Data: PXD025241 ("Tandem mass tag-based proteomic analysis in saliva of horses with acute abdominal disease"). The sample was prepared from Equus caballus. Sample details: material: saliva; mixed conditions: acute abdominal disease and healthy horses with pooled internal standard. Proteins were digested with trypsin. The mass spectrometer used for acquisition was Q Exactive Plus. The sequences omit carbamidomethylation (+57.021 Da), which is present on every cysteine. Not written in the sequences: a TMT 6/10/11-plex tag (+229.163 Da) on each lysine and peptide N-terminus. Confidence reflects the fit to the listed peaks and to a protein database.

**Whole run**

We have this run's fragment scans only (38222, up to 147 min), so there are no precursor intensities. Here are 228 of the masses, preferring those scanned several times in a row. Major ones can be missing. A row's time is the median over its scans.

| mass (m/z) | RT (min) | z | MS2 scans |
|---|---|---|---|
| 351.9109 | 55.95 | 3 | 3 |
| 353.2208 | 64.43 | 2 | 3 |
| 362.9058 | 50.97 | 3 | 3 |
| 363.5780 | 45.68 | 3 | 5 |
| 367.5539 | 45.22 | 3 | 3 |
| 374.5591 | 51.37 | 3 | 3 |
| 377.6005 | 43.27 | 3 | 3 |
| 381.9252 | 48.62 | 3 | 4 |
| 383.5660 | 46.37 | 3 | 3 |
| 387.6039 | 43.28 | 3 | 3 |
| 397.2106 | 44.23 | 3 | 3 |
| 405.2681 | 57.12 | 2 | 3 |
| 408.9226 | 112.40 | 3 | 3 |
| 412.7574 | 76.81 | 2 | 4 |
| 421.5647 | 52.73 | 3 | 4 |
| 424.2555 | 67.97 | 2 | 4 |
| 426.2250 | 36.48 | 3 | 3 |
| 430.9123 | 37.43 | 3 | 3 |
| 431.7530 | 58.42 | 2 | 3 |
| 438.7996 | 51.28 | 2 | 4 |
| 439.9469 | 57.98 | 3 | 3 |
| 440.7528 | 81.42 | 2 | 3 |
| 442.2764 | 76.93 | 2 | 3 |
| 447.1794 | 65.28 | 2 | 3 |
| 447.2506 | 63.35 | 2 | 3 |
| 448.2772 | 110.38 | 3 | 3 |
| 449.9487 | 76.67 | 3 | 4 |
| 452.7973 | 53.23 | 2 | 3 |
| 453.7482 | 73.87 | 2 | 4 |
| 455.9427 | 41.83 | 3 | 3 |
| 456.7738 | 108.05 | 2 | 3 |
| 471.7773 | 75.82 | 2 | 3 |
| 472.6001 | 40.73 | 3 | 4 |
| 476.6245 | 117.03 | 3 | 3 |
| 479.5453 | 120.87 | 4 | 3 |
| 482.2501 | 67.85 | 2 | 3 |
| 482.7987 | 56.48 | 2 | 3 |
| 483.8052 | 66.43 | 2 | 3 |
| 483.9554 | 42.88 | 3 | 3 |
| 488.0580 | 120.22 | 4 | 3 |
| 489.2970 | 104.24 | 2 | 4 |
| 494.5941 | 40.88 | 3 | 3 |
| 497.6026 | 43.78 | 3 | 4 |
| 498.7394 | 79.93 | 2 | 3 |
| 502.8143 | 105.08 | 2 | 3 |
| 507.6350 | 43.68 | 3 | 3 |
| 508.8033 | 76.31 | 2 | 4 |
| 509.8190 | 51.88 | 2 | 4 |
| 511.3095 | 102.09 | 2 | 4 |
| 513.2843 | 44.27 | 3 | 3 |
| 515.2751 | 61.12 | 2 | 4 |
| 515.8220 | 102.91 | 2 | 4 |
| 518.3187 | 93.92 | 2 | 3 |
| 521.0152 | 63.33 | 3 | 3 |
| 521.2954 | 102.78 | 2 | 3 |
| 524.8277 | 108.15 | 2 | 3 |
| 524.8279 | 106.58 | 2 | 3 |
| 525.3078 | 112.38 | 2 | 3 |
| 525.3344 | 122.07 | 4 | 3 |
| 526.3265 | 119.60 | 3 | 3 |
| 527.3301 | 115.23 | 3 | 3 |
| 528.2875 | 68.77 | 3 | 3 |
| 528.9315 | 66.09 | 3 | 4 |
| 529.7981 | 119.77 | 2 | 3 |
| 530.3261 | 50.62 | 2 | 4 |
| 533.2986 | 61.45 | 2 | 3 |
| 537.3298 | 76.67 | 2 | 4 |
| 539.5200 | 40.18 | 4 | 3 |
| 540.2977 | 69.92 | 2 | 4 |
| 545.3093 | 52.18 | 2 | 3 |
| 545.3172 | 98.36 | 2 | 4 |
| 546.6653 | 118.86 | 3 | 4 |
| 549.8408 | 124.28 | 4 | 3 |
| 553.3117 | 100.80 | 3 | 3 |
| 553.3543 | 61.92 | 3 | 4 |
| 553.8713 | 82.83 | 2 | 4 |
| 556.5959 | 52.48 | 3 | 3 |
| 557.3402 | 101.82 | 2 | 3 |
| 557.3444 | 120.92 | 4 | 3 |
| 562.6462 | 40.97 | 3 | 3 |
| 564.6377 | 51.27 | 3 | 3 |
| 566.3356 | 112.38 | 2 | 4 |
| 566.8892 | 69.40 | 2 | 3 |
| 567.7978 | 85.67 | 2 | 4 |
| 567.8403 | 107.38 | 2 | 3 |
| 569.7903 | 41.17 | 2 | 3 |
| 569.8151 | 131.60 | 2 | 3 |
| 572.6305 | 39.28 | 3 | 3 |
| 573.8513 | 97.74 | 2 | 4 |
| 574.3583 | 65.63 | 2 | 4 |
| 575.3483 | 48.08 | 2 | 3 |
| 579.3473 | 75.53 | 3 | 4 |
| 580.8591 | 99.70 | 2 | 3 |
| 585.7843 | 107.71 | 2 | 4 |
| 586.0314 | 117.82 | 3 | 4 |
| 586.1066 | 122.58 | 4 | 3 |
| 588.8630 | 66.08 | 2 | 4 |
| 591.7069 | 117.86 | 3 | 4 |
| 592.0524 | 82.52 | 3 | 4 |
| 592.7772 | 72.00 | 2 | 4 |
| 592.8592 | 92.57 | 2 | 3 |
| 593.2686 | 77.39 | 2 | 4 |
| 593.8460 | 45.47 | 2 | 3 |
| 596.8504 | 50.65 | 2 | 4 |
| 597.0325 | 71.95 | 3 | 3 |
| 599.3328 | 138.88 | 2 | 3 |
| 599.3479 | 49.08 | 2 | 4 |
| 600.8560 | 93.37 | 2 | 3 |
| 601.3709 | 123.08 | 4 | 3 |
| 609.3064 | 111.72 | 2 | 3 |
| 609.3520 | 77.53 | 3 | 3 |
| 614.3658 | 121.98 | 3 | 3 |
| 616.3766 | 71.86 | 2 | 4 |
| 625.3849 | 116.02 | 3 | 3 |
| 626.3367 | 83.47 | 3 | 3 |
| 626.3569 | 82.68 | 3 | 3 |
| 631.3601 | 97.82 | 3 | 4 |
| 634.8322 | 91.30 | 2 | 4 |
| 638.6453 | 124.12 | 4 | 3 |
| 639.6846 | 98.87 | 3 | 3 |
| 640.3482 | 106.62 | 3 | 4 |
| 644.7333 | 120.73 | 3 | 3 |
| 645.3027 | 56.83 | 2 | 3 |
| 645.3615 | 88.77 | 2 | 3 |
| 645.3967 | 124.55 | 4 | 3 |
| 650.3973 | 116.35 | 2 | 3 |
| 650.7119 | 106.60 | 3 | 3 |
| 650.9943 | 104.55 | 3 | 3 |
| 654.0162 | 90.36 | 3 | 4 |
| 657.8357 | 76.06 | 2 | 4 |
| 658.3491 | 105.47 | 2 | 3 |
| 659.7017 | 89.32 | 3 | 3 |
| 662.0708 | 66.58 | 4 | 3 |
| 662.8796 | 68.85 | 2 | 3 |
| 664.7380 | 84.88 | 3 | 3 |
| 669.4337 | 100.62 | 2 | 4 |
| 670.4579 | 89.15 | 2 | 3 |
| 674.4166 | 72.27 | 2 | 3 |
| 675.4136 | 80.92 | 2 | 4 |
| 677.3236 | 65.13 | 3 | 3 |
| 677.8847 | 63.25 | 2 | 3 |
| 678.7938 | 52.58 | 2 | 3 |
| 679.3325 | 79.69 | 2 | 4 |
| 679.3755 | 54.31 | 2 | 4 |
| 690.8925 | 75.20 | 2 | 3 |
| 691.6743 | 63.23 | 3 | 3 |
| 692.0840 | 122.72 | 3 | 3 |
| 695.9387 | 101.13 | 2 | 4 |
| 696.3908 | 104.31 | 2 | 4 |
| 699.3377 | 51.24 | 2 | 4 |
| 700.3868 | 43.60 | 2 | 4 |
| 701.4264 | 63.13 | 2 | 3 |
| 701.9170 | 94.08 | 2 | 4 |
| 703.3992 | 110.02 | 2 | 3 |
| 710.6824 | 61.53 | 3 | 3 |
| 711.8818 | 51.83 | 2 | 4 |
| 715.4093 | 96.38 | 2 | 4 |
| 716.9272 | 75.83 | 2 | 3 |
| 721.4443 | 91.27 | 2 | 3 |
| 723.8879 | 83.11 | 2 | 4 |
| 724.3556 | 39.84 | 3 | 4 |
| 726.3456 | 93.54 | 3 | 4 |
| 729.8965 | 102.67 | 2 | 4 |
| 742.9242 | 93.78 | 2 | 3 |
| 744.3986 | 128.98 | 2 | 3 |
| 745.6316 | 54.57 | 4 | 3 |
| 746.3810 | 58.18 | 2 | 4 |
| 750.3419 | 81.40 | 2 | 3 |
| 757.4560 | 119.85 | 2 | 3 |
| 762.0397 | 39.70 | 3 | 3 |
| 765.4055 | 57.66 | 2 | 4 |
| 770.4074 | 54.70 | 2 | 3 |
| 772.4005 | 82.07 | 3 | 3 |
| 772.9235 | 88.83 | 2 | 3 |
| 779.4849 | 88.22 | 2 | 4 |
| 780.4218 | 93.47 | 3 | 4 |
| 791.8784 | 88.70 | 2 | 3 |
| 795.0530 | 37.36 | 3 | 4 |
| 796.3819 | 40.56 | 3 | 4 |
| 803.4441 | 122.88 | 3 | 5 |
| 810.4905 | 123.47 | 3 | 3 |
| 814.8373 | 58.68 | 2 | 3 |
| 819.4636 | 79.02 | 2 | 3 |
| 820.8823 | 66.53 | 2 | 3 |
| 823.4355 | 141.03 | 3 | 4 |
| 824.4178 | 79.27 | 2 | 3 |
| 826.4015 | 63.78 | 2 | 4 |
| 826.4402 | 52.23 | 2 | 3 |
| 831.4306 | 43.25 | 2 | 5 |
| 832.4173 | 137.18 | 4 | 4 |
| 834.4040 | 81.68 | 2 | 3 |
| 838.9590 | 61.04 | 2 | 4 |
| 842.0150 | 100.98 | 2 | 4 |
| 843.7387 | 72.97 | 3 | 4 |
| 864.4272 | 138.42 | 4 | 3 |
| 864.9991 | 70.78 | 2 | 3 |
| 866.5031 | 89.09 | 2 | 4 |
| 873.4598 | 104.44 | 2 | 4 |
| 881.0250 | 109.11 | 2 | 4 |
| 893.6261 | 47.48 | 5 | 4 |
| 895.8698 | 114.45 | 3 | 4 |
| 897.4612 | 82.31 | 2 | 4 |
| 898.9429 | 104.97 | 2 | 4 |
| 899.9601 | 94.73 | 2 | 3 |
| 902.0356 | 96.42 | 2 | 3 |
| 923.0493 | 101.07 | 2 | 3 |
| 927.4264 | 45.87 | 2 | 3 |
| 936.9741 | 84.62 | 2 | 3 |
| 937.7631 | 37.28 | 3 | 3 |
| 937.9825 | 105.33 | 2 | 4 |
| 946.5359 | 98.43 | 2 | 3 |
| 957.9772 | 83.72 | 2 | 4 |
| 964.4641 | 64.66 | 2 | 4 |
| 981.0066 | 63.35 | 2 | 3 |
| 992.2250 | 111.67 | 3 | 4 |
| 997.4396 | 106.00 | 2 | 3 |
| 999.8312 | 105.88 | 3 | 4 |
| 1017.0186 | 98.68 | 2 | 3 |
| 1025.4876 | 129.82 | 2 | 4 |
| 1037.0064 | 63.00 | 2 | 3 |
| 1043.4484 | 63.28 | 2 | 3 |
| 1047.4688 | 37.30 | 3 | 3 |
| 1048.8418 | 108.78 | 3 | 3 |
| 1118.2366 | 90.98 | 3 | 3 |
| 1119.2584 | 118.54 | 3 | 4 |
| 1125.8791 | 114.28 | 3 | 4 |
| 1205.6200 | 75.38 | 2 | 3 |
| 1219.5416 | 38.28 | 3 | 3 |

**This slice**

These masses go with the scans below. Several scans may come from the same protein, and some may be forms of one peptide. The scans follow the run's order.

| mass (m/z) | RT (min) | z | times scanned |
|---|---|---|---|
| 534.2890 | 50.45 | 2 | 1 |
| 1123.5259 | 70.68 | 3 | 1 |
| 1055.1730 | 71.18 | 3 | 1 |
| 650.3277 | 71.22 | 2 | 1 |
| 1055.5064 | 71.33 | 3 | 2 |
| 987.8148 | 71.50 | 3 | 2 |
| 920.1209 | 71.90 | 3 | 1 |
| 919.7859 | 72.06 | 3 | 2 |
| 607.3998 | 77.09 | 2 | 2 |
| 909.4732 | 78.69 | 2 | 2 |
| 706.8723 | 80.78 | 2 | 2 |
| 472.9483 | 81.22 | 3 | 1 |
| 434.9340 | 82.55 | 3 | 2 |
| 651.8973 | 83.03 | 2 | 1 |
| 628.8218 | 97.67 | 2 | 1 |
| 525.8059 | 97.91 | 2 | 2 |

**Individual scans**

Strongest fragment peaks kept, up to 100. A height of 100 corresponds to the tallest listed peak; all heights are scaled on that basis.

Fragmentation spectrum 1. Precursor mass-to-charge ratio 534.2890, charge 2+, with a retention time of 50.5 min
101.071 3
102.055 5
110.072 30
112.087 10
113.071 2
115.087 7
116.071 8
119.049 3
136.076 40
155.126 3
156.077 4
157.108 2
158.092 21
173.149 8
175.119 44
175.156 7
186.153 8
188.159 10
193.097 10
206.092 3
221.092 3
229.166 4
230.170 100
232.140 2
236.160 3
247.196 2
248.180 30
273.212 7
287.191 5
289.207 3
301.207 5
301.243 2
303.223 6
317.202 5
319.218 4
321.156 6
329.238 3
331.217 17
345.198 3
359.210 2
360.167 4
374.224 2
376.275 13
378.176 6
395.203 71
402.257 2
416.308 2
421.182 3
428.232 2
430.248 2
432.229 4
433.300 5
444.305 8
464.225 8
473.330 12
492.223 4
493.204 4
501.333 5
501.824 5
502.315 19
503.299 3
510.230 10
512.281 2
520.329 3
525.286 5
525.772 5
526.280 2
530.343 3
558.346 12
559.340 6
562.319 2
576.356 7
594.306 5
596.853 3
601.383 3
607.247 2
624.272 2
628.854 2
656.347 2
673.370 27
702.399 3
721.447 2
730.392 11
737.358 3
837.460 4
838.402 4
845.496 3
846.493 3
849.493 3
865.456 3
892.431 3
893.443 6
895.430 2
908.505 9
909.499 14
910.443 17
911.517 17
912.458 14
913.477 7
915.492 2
Sequences that fit:
* TLNN(deam)GYR - 0.99
Marked peaks: 175.119 is y1+, 395.203 is y3+, 510.230 is y4+, 624.272 is y5+, 737.358 is y6+, 331.217 is b1+, 444.305 is b2+, 558.346 is b3+, 673.370 is b4+, 730.392 is b5+, 157.108 is y1-H2O+, 158.092 is y1-NH3+, 321.156 is y2-NH3+, 378.176 is y3-NH3+, 492.223 is y4-H2O+, 493.204 is y4-NH3+, 607.247 is y5-NH3+, 656.347 is b4-NH3+, 303.223 is a1+, 416.308 is a2+, 530.343 is a3+, 702.399 is a5+, 525.286 is precursor-H2O++, 525.772 is precursor-NH3++, 112.087 is imm R-NH3, 136.076 is imm Y, 230.170 is whole tag

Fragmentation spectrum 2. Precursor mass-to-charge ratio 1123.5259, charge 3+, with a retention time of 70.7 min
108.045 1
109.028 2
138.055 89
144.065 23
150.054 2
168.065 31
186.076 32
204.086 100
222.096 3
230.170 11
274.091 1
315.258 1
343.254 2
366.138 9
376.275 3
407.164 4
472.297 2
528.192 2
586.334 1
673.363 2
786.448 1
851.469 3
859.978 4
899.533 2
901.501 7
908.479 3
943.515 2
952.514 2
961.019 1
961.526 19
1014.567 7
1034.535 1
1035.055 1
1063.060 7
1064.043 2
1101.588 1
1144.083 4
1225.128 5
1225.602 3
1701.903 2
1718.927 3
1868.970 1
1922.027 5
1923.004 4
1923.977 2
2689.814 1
Sequences that fit:
* LENSLLDSQNK with an N-glycan of about 1648 Da, composition not settled, taking the precursor as the M+2 isotope peak - 0.90
Marked peaks: 376.275 is y1+, 343.254 is b1+, 472.297 is b2+, 586.334 is b3+, 673.363 is b4+, 786.448 is b5+, 899.533 is b6+, 1014.567 is b7+, 1101.588 is b8+, 315.258 is a1+, 138.055 is ox HexNAc fragment, 144.065 is ox HexNAc fragment, 168.065 is ox HexNAc-2H2O, 186.076 is ox HexNAc-H2O, 204.086 is ox HexNAc, 366.138 is ox HexHexNAc, 528.192 is ox Hex2HexNAc, 859.978 is Y0++, 961.526 is Y1++, 1063.060 is Y2++, 1144.083 is Y3++, 1225.128 is Y4++, 1922.027 is Y1+, 230.170 is whole tag

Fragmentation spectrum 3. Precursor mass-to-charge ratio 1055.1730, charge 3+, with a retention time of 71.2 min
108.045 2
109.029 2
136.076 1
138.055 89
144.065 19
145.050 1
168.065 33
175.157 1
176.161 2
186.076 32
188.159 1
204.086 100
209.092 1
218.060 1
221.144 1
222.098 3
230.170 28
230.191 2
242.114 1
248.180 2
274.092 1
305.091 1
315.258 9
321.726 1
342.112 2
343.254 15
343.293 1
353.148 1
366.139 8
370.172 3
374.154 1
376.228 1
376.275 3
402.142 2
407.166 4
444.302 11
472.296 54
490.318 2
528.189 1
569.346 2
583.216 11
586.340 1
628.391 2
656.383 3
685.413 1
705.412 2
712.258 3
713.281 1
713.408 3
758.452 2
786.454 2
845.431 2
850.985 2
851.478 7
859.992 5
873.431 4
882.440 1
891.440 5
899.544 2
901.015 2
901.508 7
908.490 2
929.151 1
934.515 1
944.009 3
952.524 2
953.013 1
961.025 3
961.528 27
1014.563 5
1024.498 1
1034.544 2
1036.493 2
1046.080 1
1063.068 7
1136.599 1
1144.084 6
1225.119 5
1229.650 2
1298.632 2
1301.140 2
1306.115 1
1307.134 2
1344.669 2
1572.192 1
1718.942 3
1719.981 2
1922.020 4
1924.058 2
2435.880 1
Sequences that fit:
* LENSLLDSQN(HexNAc4Hex3Fuc1)K - 0.90
Marked peaks: 376.275 is y1+, 490.318 is y2+, 705.412 is y4+, 343.254 is b1+, 472.296 is b2+, 586.340 is b3+, 786.454 is b5+, 899.544 is b6+, 1014.563 is b7+, 1229.650 is b9+, 315.258 is a1+, 444.302 is a2+, 138.055 is ox HexNAc fragment, 144.065 is ox HexNAc fragment, 168.065 is ox HexNAc-2H2O, 186.076 is ox HexNAc-H2O, 204.086 is ox HexNAc, 366.139 is ox HexHexNAc, 528.189 is ox Hex2HexNAc, 859.992 is Y0++, 961.528 is Y1++, 1034.544 is Y1+Fuc++, 1063.068 is Y2++, 1144.084 is Y3++, 1225.119 is Y4++, 230.170 is whole tag

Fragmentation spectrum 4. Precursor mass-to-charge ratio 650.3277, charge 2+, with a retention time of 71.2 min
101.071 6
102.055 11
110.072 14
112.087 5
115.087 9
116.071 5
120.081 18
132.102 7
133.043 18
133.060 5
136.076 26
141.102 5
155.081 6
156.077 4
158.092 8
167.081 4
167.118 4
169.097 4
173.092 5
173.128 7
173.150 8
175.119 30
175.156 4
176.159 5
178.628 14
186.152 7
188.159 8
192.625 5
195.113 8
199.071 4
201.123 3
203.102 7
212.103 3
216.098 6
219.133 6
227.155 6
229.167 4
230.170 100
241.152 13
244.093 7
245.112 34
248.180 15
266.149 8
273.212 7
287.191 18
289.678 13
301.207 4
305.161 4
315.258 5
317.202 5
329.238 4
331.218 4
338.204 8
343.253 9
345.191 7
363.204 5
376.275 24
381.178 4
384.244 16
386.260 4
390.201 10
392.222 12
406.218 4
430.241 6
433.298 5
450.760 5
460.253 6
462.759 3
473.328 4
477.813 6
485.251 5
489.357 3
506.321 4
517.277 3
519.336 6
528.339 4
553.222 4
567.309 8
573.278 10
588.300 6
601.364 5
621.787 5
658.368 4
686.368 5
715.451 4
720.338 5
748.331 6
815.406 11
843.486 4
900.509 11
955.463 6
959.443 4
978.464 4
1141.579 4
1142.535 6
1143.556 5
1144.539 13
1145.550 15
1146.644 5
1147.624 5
Sequences that fit:
* DNNLEYFR - 0.65
* other - 0.35
Marked peaks: 175.119 is y1+, 485.251 is y3+, 955.463 is y7+, 345.191 is b1+, 573.278 is b3+, 686.368 is b4+, 815.406 is b5+, 978.464 is b6+, 158.092 is y1-NH3+, 305.161 is y2-NH3+, 317.202 is a1+, 658.368 is a4+, 102.055 is imm E, 112.087 is imm R-NH3, 120.081 is imm F, 136.076 is imm Y, 230.170 is whole tag

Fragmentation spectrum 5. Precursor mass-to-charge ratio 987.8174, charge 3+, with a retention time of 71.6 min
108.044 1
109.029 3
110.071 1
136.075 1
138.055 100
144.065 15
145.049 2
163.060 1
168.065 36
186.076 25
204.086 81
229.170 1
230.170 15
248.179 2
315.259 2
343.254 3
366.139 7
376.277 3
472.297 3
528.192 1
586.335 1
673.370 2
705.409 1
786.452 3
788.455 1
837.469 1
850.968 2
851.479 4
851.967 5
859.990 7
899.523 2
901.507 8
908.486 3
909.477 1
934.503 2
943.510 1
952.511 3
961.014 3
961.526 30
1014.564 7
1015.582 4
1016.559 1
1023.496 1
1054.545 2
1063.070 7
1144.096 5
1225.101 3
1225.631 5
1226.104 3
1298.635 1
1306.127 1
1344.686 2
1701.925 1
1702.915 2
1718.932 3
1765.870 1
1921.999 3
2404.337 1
Sequences that fit:
* LENSLLDSQNK plus an N-glycan near 1241 Da; its composition is open, taking the precursor as the M+1 isotope peak - 0.90
Marked peaks: 376.277 is y1+, 705.409 is y4+, 343.254 is b1+, 472.297 is b2+, 586.335 is b3+, 673.370 is b4+, 786.452 is b5+, 1014.564 is b7+, 315.259 is a1+, 138.055 is ox HexNAc fragment, 144.065 is ox HexNAc fragment, 168.065 is ox HexNAc-2H2O, 186.076 is ox HexNAc-H2O, 204.086 is ox HexNAc, 366.139 is ox HexHexNAc, 528.192 is ox Hex2HexNAc, 859.990 is Y0++, 961.526 is Y1++, 1063.070 is Y2++, 1144.096 is Y3++, 230.170 is whole tag

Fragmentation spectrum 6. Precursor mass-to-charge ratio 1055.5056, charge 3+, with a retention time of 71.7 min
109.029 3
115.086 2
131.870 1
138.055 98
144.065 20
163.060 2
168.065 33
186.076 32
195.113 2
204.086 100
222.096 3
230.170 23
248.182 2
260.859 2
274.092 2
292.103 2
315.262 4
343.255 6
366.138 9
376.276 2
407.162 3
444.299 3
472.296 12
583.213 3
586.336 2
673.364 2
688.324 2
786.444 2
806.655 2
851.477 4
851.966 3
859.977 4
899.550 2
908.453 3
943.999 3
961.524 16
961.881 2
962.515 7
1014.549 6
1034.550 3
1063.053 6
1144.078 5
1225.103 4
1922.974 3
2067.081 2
Sequences that fit:
* LENSLLDSQNK plus an N-glycan near 1445 Da; its composition is open, taking the precursor as the M+1 isotope peak - 0.90
Marked peaks: 376.276 is y1+, 343.255 is b1+, 472.296 is b2+, 586.336 is b3+, 673.364 is b4+, 786.444 is b5+, 899.550 is b6+, 1014.549 is b7+, 315.262 is a1+, 444.299 is a2+, 138.055 is ox HexNAc fragment, 144.065 is ox HexNAc fragment, 168.065 is ox HexNAc-2H2O, 186.076 is ox HexNAc-H2O, 204.086 is ox HexNAc, 366.138 is ox HexHexNAc, 859.977 is Y0++, 961.524 is Y1++, 1034.550 is Y1+Fuc++, 1063.053 is Y2++, 1144.078 is Y3++, 1225.103 is Y4++, 230.170 is whole tag

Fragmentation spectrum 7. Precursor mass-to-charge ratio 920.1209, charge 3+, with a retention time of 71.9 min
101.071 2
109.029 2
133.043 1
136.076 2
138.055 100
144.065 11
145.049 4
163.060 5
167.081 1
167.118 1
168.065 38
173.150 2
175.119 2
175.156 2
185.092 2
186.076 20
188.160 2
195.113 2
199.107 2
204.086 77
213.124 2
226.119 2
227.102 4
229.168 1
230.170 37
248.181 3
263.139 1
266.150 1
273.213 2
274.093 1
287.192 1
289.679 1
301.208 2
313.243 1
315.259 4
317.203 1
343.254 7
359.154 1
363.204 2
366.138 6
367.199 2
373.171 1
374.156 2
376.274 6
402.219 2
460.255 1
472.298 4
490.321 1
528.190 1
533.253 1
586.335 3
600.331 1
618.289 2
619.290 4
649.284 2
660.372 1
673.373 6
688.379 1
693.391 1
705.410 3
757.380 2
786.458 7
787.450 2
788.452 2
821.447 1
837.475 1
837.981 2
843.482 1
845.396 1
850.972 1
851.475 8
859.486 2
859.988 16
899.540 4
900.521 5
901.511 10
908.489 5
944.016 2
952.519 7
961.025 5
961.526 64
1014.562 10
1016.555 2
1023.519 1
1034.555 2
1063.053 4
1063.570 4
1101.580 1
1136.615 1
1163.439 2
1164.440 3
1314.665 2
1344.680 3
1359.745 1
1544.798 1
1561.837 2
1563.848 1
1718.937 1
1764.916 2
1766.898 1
Sequences that fit:
* LENSLLDSQN(HexNAc2Hex3Fuc1)K isolated at M+1 - 0.90
Marked peaks: 376.274 is y1+, 490.321 is y2+, 705.410 is y4+, 343.254 is b1+, 472.298 is b2+, 586.335 is b3+, 673.373 is b4+, 786.458 is b5+, 899.540 is b6+, 1014.562 is b7+, 688.379 is y4-NH3+, 315.259 is a1+, 138.055 is ox HexNAc fragment, 144.065 is ox HexNAc fragment, 168.065 is ox HexNAc-2H2O, 186.076 is ox HexNAc-H2O, 204.086 is ox HexNAc, 366.138 is ox HexHexNAc, 528.190 is ox Hex2HexNAc, 859.988 is Y0++, 961.526 is Y1++, 1034.555 is Y1+Fuc++, 101.071 is imm Q, 230.170 is whole tag

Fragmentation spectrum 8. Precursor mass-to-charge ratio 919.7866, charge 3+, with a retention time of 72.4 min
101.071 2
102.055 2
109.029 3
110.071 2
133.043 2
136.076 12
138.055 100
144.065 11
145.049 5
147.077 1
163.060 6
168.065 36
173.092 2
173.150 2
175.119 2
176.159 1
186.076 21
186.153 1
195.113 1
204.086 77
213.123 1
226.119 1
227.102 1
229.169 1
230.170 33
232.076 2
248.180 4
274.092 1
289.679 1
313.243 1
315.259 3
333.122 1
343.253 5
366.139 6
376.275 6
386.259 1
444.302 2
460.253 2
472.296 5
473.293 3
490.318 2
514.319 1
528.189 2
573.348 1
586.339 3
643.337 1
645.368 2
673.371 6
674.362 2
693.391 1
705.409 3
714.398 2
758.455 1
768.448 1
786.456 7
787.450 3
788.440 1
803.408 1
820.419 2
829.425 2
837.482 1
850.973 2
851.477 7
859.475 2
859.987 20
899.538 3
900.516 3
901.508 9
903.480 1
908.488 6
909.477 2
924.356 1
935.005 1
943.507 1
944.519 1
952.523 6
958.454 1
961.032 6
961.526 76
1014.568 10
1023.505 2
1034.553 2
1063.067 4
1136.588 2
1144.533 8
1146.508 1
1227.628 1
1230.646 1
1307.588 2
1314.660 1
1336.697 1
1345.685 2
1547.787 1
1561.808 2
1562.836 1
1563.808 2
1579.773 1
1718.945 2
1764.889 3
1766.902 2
Sequences that fit:
* LENSLLDSQN(HexNAc2Hex3Fuc1)K - 0.90
Marked peaks: 376.275 is y1+, 490.318 is y2+, 705.409 is y4+, 343.253 is b1+, 472.296 is b2+, 586.339 is b3+, 673.371 is b4+, 786.456 is b5+, 899.538 is b6+, 1014.568 is b7+, 473.293 is y2-NH3+, 803.408 is y5-NH3+, 1230.646 is y9-NH3+, 768.448 is b5-H2O+, 315.259 is a1+, 444.302 is a2+, 758.455 is a5+, 138.055 is ox HexNAc fragment, 144.065 is ox HexNAc fragment, 168.065 is ox HexNAc-2H2O, 186.076 is ox HexNAc-H2O, 204.086 is ox HexNAc, 366.139 is ox HexHexNAc, 528.189 is ox Hex2HexNAc, 859.987 is Y0++, 961.526 is Y1++, 1034.553 is Y1+Fuc++, 1063.067 is Y2++, 101.071 is imm Q, 102.055 is imm E, 230.170 is whole tag

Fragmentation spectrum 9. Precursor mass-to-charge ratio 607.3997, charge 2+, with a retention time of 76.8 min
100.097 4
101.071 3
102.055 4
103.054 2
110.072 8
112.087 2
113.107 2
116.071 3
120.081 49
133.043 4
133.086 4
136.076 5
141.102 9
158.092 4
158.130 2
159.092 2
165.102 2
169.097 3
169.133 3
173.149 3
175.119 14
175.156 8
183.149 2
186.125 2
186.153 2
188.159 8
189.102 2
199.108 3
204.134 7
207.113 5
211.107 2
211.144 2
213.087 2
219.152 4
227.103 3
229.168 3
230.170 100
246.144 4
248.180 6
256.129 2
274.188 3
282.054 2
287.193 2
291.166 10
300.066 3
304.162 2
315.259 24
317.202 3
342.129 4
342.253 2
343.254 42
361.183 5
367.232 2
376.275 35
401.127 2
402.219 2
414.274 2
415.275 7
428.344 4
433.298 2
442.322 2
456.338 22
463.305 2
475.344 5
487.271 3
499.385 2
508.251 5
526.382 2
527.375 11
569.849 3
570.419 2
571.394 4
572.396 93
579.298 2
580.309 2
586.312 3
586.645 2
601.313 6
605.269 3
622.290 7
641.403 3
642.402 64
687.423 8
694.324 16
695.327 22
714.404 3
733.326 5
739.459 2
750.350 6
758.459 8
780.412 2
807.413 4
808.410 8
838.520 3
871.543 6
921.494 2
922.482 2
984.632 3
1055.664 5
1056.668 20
Sequences that fit:
* LLADPVK - 0.99
Marked peaks: 376.275 is y1+, 475.344 is y2+, 572.396 is y3+, 687.423 is y4+, 758.459 is y5+, 871.543 is y6+, 343.254 is b1+, 456.338 is b2+, 527.375 is b3+, 642.402 is b4+, 739.459 is b5+, 838.520 is b6+, 315.259 is a1+, 428.344 is a2+, 499.385 is a3+, 230.170 is whole tag

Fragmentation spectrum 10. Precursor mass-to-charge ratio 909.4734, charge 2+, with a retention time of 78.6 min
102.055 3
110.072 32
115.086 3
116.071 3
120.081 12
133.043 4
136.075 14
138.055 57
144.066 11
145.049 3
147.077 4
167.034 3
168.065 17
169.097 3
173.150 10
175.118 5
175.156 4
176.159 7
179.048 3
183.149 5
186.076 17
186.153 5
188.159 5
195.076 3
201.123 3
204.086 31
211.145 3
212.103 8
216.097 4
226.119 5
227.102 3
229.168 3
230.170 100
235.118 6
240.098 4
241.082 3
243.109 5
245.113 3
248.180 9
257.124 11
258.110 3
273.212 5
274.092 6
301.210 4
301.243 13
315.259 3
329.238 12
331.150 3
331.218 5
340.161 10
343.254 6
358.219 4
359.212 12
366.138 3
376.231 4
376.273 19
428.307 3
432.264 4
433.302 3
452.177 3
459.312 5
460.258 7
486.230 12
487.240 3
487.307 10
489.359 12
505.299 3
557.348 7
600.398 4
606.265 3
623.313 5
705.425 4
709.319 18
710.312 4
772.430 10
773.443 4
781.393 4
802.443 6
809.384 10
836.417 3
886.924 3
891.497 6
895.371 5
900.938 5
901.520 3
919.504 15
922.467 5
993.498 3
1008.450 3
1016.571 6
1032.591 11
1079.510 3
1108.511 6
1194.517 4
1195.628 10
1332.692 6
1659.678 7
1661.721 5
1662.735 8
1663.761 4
Sequences that fit:
* VVETNFIYHPNQQ - 0.85
* other - 0.15
Marked peaks: 147.077 is y1+, 486.230 is y4+, 329.238 is b1+, 428.307 is b2+, 557.348 is b3+, 919.504 is b6+, 1032.591 is b7+, 257.124 is y2-H2O+, 258.110 is y2-NH3+, 606.265 is y5-NH3+, 301.243 is a1+, 102.055 is imm E, 110.072 is imm H, 120.081 is imm F, 136.075 is imm Y, 230.170 is whole tag

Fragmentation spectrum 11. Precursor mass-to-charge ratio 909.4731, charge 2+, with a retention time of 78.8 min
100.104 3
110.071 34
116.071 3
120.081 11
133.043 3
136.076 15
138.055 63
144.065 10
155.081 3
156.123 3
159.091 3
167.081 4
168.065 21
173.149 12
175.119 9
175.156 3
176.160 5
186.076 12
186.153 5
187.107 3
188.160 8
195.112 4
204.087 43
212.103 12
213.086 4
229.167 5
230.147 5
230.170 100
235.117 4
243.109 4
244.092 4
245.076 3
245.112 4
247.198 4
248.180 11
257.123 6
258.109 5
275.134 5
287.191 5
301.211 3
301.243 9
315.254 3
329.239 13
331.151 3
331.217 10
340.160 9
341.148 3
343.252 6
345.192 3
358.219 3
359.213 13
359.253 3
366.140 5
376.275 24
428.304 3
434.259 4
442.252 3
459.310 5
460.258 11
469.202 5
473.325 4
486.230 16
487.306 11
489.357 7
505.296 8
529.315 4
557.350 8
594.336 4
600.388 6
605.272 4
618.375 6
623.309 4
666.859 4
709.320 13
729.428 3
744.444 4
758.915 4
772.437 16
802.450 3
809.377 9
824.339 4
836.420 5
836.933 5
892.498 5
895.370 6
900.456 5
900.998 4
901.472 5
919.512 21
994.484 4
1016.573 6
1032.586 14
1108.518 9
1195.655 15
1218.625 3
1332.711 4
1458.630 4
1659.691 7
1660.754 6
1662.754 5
The same precursor as scan 10 and at about the same time. The peaks in common include that scan's b1+, b2+, b3+, b6+, b7+ and y4+.
Sequences that fit:
* VVETNFIYHPNQQ - 0.99
Marked peaks: 275.134 is y2+, 486.230 is y4+, 329.239 is b1+, 428.304 is b2+, 557.350 is b3+, 772.437 is b5+, 919.512 is b6+, 1032.586 is b7+, 1195.655 is b8+, 1332.711 is b9+, 666.859 is b9++, 257.123 is y2-H2O+, 258.109 is y2-NH3+, 469.202 is y4-NH3+, 301.243 is a1+, 744.444 is a5+, 900.456 is precursor-H2O++, 340.160 is internal PNQ, 110.071 is imm H, 120.081 is imm F, 136.076 is imm Y, 230.170 is whole tag

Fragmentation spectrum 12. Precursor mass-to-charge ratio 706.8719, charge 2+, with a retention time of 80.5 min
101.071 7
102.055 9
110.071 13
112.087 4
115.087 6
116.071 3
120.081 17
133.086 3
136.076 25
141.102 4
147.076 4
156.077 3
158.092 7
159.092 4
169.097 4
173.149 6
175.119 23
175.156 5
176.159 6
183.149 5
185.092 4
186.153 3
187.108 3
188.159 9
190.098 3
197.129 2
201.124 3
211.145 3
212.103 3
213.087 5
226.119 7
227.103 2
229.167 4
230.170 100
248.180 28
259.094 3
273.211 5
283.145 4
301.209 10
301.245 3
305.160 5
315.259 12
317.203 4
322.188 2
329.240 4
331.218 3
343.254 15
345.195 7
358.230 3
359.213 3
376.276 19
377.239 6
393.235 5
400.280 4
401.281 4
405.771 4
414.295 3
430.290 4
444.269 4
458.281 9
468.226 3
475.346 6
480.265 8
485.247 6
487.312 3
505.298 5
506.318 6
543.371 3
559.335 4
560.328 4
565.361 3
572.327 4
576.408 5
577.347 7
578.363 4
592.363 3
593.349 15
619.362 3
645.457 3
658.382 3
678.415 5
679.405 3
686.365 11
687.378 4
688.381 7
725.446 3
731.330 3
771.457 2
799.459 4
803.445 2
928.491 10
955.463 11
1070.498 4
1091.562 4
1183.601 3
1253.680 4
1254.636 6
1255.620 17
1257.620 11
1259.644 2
Sequences that fit:
* IDNNLEYFR - 0.99
Marked peaks: 175.119 is y1+, 322.188 is y2+, 485.247 is y3+, 955.463 is y7+, 1070.498 is y8+, 343.254 is b1+, 458.281 is b2+, 572.327 is b3+, 686.365 is b4+, 799.459 is b5+, 928.491 is b6+, 1091.562 is b7+, 158.092 is y1-NH3+, 305.160 is y2-NH3+, 468.226 is y3-NH3+, 315.259 is a1+, 430.290 is a2+, 771.457 is a5+, 102.055 is imm E, 112.087 is imm R-NH3, 120.081 is imm F, 136.076 is imm Y, 230.170 is whole tag

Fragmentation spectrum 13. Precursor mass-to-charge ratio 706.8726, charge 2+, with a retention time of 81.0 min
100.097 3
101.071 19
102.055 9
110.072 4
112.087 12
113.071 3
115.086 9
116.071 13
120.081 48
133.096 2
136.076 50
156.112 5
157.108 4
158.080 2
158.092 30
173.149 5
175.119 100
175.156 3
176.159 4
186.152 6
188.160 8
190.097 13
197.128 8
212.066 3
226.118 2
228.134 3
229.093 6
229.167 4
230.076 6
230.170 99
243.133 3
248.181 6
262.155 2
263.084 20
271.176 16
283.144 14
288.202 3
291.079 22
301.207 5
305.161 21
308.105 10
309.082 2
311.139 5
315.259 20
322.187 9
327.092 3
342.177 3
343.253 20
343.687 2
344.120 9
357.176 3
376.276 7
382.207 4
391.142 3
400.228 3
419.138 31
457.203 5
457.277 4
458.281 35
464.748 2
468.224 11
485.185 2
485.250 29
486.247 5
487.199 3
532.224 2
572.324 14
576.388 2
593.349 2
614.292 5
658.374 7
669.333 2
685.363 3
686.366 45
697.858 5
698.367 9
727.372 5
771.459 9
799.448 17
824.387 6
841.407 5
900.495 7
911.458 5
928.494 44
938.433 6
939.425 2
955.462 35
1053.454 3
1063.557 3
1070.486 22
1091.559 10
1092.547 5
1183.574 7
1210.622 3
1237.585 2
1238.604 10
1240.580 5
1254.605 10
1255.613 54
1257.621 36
Same precursor as scan 12. Shared peaks include that scan's b5+, b6+, b7+, y1+, y2+, y3+, y7+ and y8+.
Sequences that fit:
* IDNNLEYFR - 0.99
Marked peaks: 175.119 is y1+, 322.187 is y2+, 485.250 is y3+, 614.292 is y4+, 727.372 is y5+, 955.462 is y7+, 1070.486 is y8+, 343.253 is b1+, 458.281 is b2+, 572.324 is b3+, 686.366 is b4+, 799.448 is b5+, 928.494 is b6+, 1091.559 is b7+, 157.108 is y1-H2O+, 158.092 is y1-NH3+, 305.161 is y2-NH3+, 468.224 is y3-NH3+, 824.387 is y6-NH3+, 938.433 is y7-NH3+, 1053.454 is y8-NH3+, 669.333 is b4-NH3+, 911.458 is b6-NH3+, 315.259 is a1+, 658.374 is a4+, 771.459 is a5+, 900.495 is a6+, 1063.557 is a7+, 228.134 is internal NL, 229.093 is internal NN, 230.076 is internal DN, 243.133 is internal LE, 283.144 is internal YF-CO, 311.139 is internal YF, 342.177 is internal NNL, 344.120 is internal DNN, 357.176 is internal NLE, 457.203 is internal DNNL, 102.055 is imm E, 112.087 is imm R-NH3, 120.081 is imm F, 136.076 is imm Y, 230.170 is whole tag

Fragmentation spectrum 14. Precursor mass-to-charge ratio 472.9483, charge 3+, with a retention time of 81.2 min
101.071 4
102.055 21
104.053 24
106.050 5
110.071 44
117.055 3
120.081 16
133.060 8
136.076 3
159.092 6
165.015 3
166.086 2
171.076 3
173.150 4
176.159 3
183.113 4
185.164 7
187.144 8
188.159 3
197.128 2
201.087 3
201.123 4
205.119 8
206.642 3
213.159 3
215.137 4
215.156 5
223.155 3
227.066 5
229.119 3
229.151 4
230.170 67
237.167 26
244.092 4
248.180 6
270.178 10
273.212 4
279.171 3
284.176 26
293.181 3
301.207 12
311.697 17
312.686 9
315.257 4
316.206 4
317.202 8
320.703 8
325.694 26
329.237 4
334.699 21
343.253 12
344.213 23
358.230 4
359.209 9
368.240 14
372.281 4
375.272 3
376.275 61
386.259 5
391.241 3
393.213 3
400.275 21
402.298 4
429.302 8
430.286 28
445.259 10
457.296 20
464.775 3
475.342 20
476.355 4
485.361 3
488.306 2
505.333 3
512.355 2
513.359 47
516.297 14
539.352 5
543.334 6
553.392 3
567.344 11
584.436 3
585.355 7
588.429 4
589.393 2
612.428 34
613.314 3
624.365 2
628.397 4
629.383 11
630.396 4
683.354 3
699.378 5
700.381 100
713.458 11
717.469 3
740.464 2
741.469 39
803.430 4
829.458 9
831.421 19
Sequences that fit:
* NIQDMLPK - 0.99
Marked peaks: 376.275 is y1+, 237.167 is y2++, 344.213 is b1+, 457.296 is b2+, 585.355 is b3+, 700.381 is b4+, 831.421 is b5+, 567.344 is b3-H2O+, 683.354 is b4-NH3+, 429.302 is a2+, 803.430 is a5+, 101.071 is imm Q, 104.053 is imm M, 230.170 is whole tag

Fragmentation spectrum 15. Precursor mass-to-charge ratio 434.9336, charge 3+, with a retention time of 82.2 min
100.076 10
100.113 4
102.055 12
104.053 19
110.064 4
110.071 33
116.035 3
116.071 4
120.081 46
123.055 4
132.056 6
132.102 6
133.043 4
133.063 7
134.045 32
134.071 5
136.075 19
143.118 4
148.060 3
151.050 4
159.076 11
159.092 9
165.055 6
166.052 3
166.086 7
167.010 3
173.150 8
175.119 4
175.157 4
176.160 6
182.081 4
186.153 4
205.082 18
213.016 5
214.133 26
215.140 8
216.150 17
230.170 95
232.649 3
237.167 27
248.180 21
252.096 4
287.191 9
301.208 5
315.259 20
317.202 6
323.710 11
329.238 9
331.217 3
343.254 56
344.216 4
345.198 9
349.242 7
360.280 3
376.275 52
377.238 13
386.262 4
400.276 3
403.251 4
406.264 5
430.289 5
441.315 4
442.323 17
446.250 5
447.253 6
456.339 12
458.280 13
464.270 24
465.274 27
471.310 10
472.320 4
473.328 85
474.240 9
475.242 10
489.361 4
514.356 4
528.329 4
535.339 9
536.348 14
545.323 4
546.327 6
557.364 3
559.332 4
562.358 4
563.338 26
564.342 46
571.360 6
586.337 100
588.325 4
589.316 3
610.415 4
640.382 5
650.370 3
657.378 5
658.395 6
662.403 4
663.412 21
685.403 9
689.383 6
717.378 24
Compared with scan 14, the neutral mass is about 114.04 Da lighter. The peaks in common include scan 14's y1+ and y2++. Shifted by that mass: scan 14's b2+ to 343.254 (b1+ here), b3+ to 471.310 (b2+ here), b4+ to 586.337 (b3+ here), b5+ to 717.378 (b4+ here).
Sequences that fit:
* IQDMLPK - 0.95
Marked peaks: 376.275 is y1+, 473.328 is y2+, 237.167 is y2++, 343.254 is b1+, 471.310 is b2+, 586.337 is b3+, 717.378 is b4+, 315.259 is a1+, 689.383 is a4+, 104.053 is imm M, 230.170 is whole tag

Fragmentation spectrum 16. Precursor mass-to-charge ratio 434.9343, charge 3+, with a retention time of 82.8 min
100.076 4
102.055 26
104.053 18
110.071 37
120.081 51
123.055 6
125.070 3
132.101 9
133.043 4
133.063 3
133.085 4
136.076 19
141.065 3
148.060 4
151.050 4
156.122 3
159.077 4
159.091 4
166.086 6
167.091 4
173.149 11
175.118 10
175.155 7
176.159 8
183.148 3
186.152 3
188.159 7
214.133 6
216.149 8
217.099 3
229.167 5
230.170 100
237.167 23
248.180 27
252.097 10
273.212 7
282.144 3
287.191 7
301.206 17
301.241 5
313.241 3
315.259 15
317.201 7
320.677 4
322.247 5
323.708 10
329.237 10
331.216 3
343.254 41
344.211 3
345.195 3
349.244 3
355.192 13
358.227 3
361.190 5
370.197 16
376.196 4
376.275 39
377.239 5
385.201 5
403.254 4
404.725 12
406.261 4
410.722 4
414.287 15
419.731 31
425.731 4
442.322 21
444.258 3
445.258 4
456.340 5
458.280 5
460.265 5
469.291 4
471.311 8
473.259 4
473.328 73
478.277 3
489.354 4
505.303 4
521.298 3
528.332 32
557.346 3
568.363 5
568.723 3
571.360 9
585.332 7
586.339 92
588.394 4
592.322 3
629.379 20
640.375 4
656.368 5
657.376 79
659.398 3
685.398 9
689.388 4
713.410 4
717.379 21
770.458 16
The same precursor as scan 15. Shared peaks include scan 15's b1+, b2+, b3+, b4+, y1+, y2+ and y2++.
Sequences that fit:
* IQDMLPK - 0.98
Marked peaks: 376.275 is y1+, 473.328 is y2+, 237.167 is y2++, 343.254 is b1+, 471.311 is b2+, 586.339 is b3+, 717.379 is b4+, 315.259 is a1+, 689.388 is a4+, 104.053 is imm M, 230.170 is whole tag

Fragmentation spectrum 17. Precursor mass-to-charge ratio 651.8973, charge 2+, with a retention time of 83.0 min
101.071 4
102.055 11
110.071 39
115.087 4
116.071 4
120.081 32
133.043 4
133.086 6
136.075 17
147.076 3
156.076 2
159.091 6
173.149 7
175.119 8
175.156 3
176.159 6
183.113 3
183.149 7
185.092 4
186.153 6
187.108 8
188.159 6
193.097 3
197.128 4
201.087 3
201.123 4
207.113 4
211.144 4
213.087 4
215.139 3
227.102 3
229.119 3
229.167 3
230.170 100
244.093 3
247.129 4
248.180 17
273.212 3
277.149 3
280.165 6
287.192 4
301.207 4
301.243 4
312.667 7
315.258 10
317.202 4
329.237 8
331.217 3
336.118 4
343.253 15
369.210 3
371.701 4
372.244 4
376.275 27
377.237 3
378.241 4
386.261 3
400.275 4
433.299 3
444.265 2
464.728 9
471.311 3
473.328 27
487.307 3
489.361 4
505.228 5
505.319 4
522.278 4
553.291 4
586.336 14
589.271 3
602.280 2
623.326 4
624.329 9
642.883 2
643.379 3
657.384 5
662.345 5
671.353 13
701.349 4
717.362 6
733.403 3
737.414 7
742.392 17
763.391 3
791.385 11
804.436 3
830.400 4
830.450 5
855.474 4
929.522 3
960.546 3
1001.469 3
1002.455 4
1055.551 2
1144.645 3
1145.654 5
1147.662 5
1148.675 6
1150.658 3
The same neutral mass as scan 16, at another charge and at about the same time. The peaks in common include scan 16's b1+, b2+, b3+, y1+ and y2+.
Sequences that fit:
* IQDMLPK - 0.90
Marked peaks: 376.275 is y1+, 473.328 is y2+, 960.546 is y6+, 343.253 is b1+, 471.311 is b2+, 586.336 is b3+, 315.258 is a1+, 642.883 is precursor-H2O++, 643.379 is precursor-NH3++, 101.071 is imm Q, 230.170 is whole tag

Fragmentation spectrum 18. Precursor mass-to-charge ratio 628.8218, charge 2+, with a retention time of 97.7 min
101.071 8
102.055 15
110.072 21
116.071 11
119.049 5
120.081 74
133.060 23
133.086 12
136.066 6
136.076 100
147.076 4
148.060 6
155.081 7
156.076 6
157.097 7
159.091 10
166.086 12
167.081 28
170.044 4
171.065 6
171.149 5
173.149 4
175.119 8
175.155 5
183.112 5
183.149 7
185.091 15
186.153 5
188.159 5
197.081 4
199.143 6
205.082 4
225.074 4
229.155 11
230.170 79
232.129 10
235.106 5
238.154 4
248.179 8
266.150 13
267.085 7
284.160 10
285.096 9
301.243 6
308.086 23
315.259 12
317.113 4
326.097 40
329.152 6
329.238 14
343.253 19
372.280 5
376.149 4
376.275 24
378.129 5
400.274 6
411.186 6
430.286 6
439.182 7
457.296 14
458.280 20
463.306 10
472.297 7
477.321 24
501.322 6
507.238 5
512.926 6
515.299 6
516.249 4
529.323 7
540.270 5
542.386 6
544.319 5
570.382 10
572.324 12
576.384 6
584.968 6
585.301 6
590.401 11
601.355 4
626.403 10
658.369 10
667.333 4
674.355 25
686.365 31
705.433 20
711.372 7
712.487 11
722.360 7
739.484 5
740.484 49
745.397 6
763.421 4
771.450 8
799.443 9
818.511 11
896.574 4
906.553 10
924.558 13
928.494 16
Relative to scan 12, this peptide measures about 156.10 Da lighter. The peaks in common include scan 12's b1+, b2+, b3+, b4+, b5+ and b6+. Shifted by that mass: scan 12's y2+ to 166.086 (y1+ here), y3+ to 329.152 (y2+ here).
Sequences that fit:
* IDNNLEYF - 0.80
* other - 0.20
Marked peaks: 166.086 is y1+, 329.152 is y2+, 343.253 is b1+, 458.280 is b2+, 572.324 is b3+, 686.365 is b4+, 799.443 is b5+, 928.494 is b6+, 315.259 is a1+, 430.286 is a2+, 658.369 is a4+, 771.450 is a5+, 102.055 is imm E, 120.081 is imm F, 136.076 is imm Y, 230.170 is whole tag

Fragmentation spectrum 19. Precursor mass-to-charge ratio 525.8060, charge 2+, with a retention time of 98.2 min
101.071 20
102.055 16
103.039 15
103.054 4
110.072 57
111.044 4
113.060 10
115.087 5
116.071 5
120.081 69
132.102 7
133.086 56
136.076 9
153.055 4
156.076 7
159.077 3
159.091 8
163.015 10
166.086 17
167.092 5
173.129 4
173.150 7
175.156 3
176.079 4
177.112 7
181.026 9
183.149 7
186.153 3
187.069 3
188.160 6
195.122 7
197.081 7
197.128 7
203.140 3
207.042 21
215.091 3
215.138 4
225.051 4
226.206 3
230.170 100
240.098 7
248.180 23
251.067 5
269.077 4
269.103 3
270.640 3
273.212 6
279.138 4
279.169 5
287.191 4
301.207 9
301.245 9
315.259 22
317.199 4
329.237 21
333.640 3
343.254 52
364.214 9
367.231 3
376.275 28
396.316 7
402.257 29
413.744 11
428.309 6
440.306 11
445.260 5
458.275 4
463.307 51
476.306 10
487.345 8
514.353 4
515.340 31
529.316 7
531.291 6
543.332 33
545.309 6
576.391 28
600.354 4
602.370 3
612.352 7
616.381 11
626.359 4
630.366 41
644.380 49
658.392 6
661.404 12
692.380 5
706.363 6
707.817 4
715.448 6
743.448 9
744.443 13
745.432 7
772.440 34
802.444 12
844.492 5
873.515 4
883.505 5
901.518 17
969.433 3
Sequences that fit:
* VVETNFI - 0.35
* other - 0.65
Marked peaks: 132.102 is y1+, 279.169 is y2+, 329.237 is b1+, 428.309 is b2+, 658.392 is b4+, 772.440 is b5+, 301.245 is a1+, 744.443 is a5+, 102.055 is imm E, 120.081 is imm F, 230.170 is whole tag

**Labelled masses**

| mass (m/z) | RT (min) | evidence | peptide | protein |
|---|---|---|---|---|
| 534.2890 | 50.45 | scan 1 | TLNN(deam)GYR | CA6 |
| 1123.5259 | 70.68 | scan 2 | LENSLLDSQNK carrying about 1648 Da of N-glycan of unsettled composition, taking the precursor as the M+2 isotope peak | CA6 |
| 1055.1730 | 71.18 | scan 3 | LENSLLDSQN(HexNAc4Hex3Fuc1)K | CA6 |
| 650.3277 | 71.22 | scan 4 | DNNLEYFR (uncertain) | CA6, if the peptide is right |
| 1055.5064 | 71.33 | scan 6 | LENSLLDSQNK plus an N-glycan near 1445 Da; its composition is open, taking the precursor as the M+1 isotope peak | CA6 |
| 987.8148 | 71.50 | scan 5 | LENSLLDSQNK with an N-glycan of about 1241 Da, composition not settled, taking the precursor as the M+1 isotope peak | CA6 |
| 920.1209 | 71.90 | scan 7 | LENSLLDSQN(HexNAc2Hex3Fuc1)K isolated at M+1 | CA6 |
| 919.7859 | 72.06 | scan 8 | LENSLLDSQN(HexNAc2Hex3Fuc1)K | CA6 |
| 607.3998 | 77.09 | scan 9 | LLADPVK | CA6 |
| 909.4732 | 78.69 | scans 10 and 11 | VVETNFIYHPNQQ | CA6 |
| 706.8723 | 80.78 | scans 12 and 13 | IDNNLEYFR | CA6 |
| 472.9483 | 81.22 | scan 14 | NIQDMLPK | CA6 |
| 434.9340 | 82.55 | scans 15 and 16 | IQDMLPK | CA6 |
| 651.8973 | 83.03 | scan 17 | IQDMLPK | CA6 |
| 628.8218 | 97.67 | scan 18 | IDNNLEYF (uncertain) | CA6, if the peptide is right |
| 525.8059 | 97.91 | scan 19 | VVETNFI (only a guess) | CA6, if the peptide is right |

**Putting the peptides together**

- Scans 1, 2, 3, 5, 6, 7, 8, 9, 10, 11, 12, 13, 14, 15, 16 and 17: 7 peptides of Carbonic anhydrase (CA6, B7X749). These scans cover residues 198-205, 230-236, 245-262, 271-283 and 297-305 of its 319 residues. Scans 4, 18 and 19 may belong here too.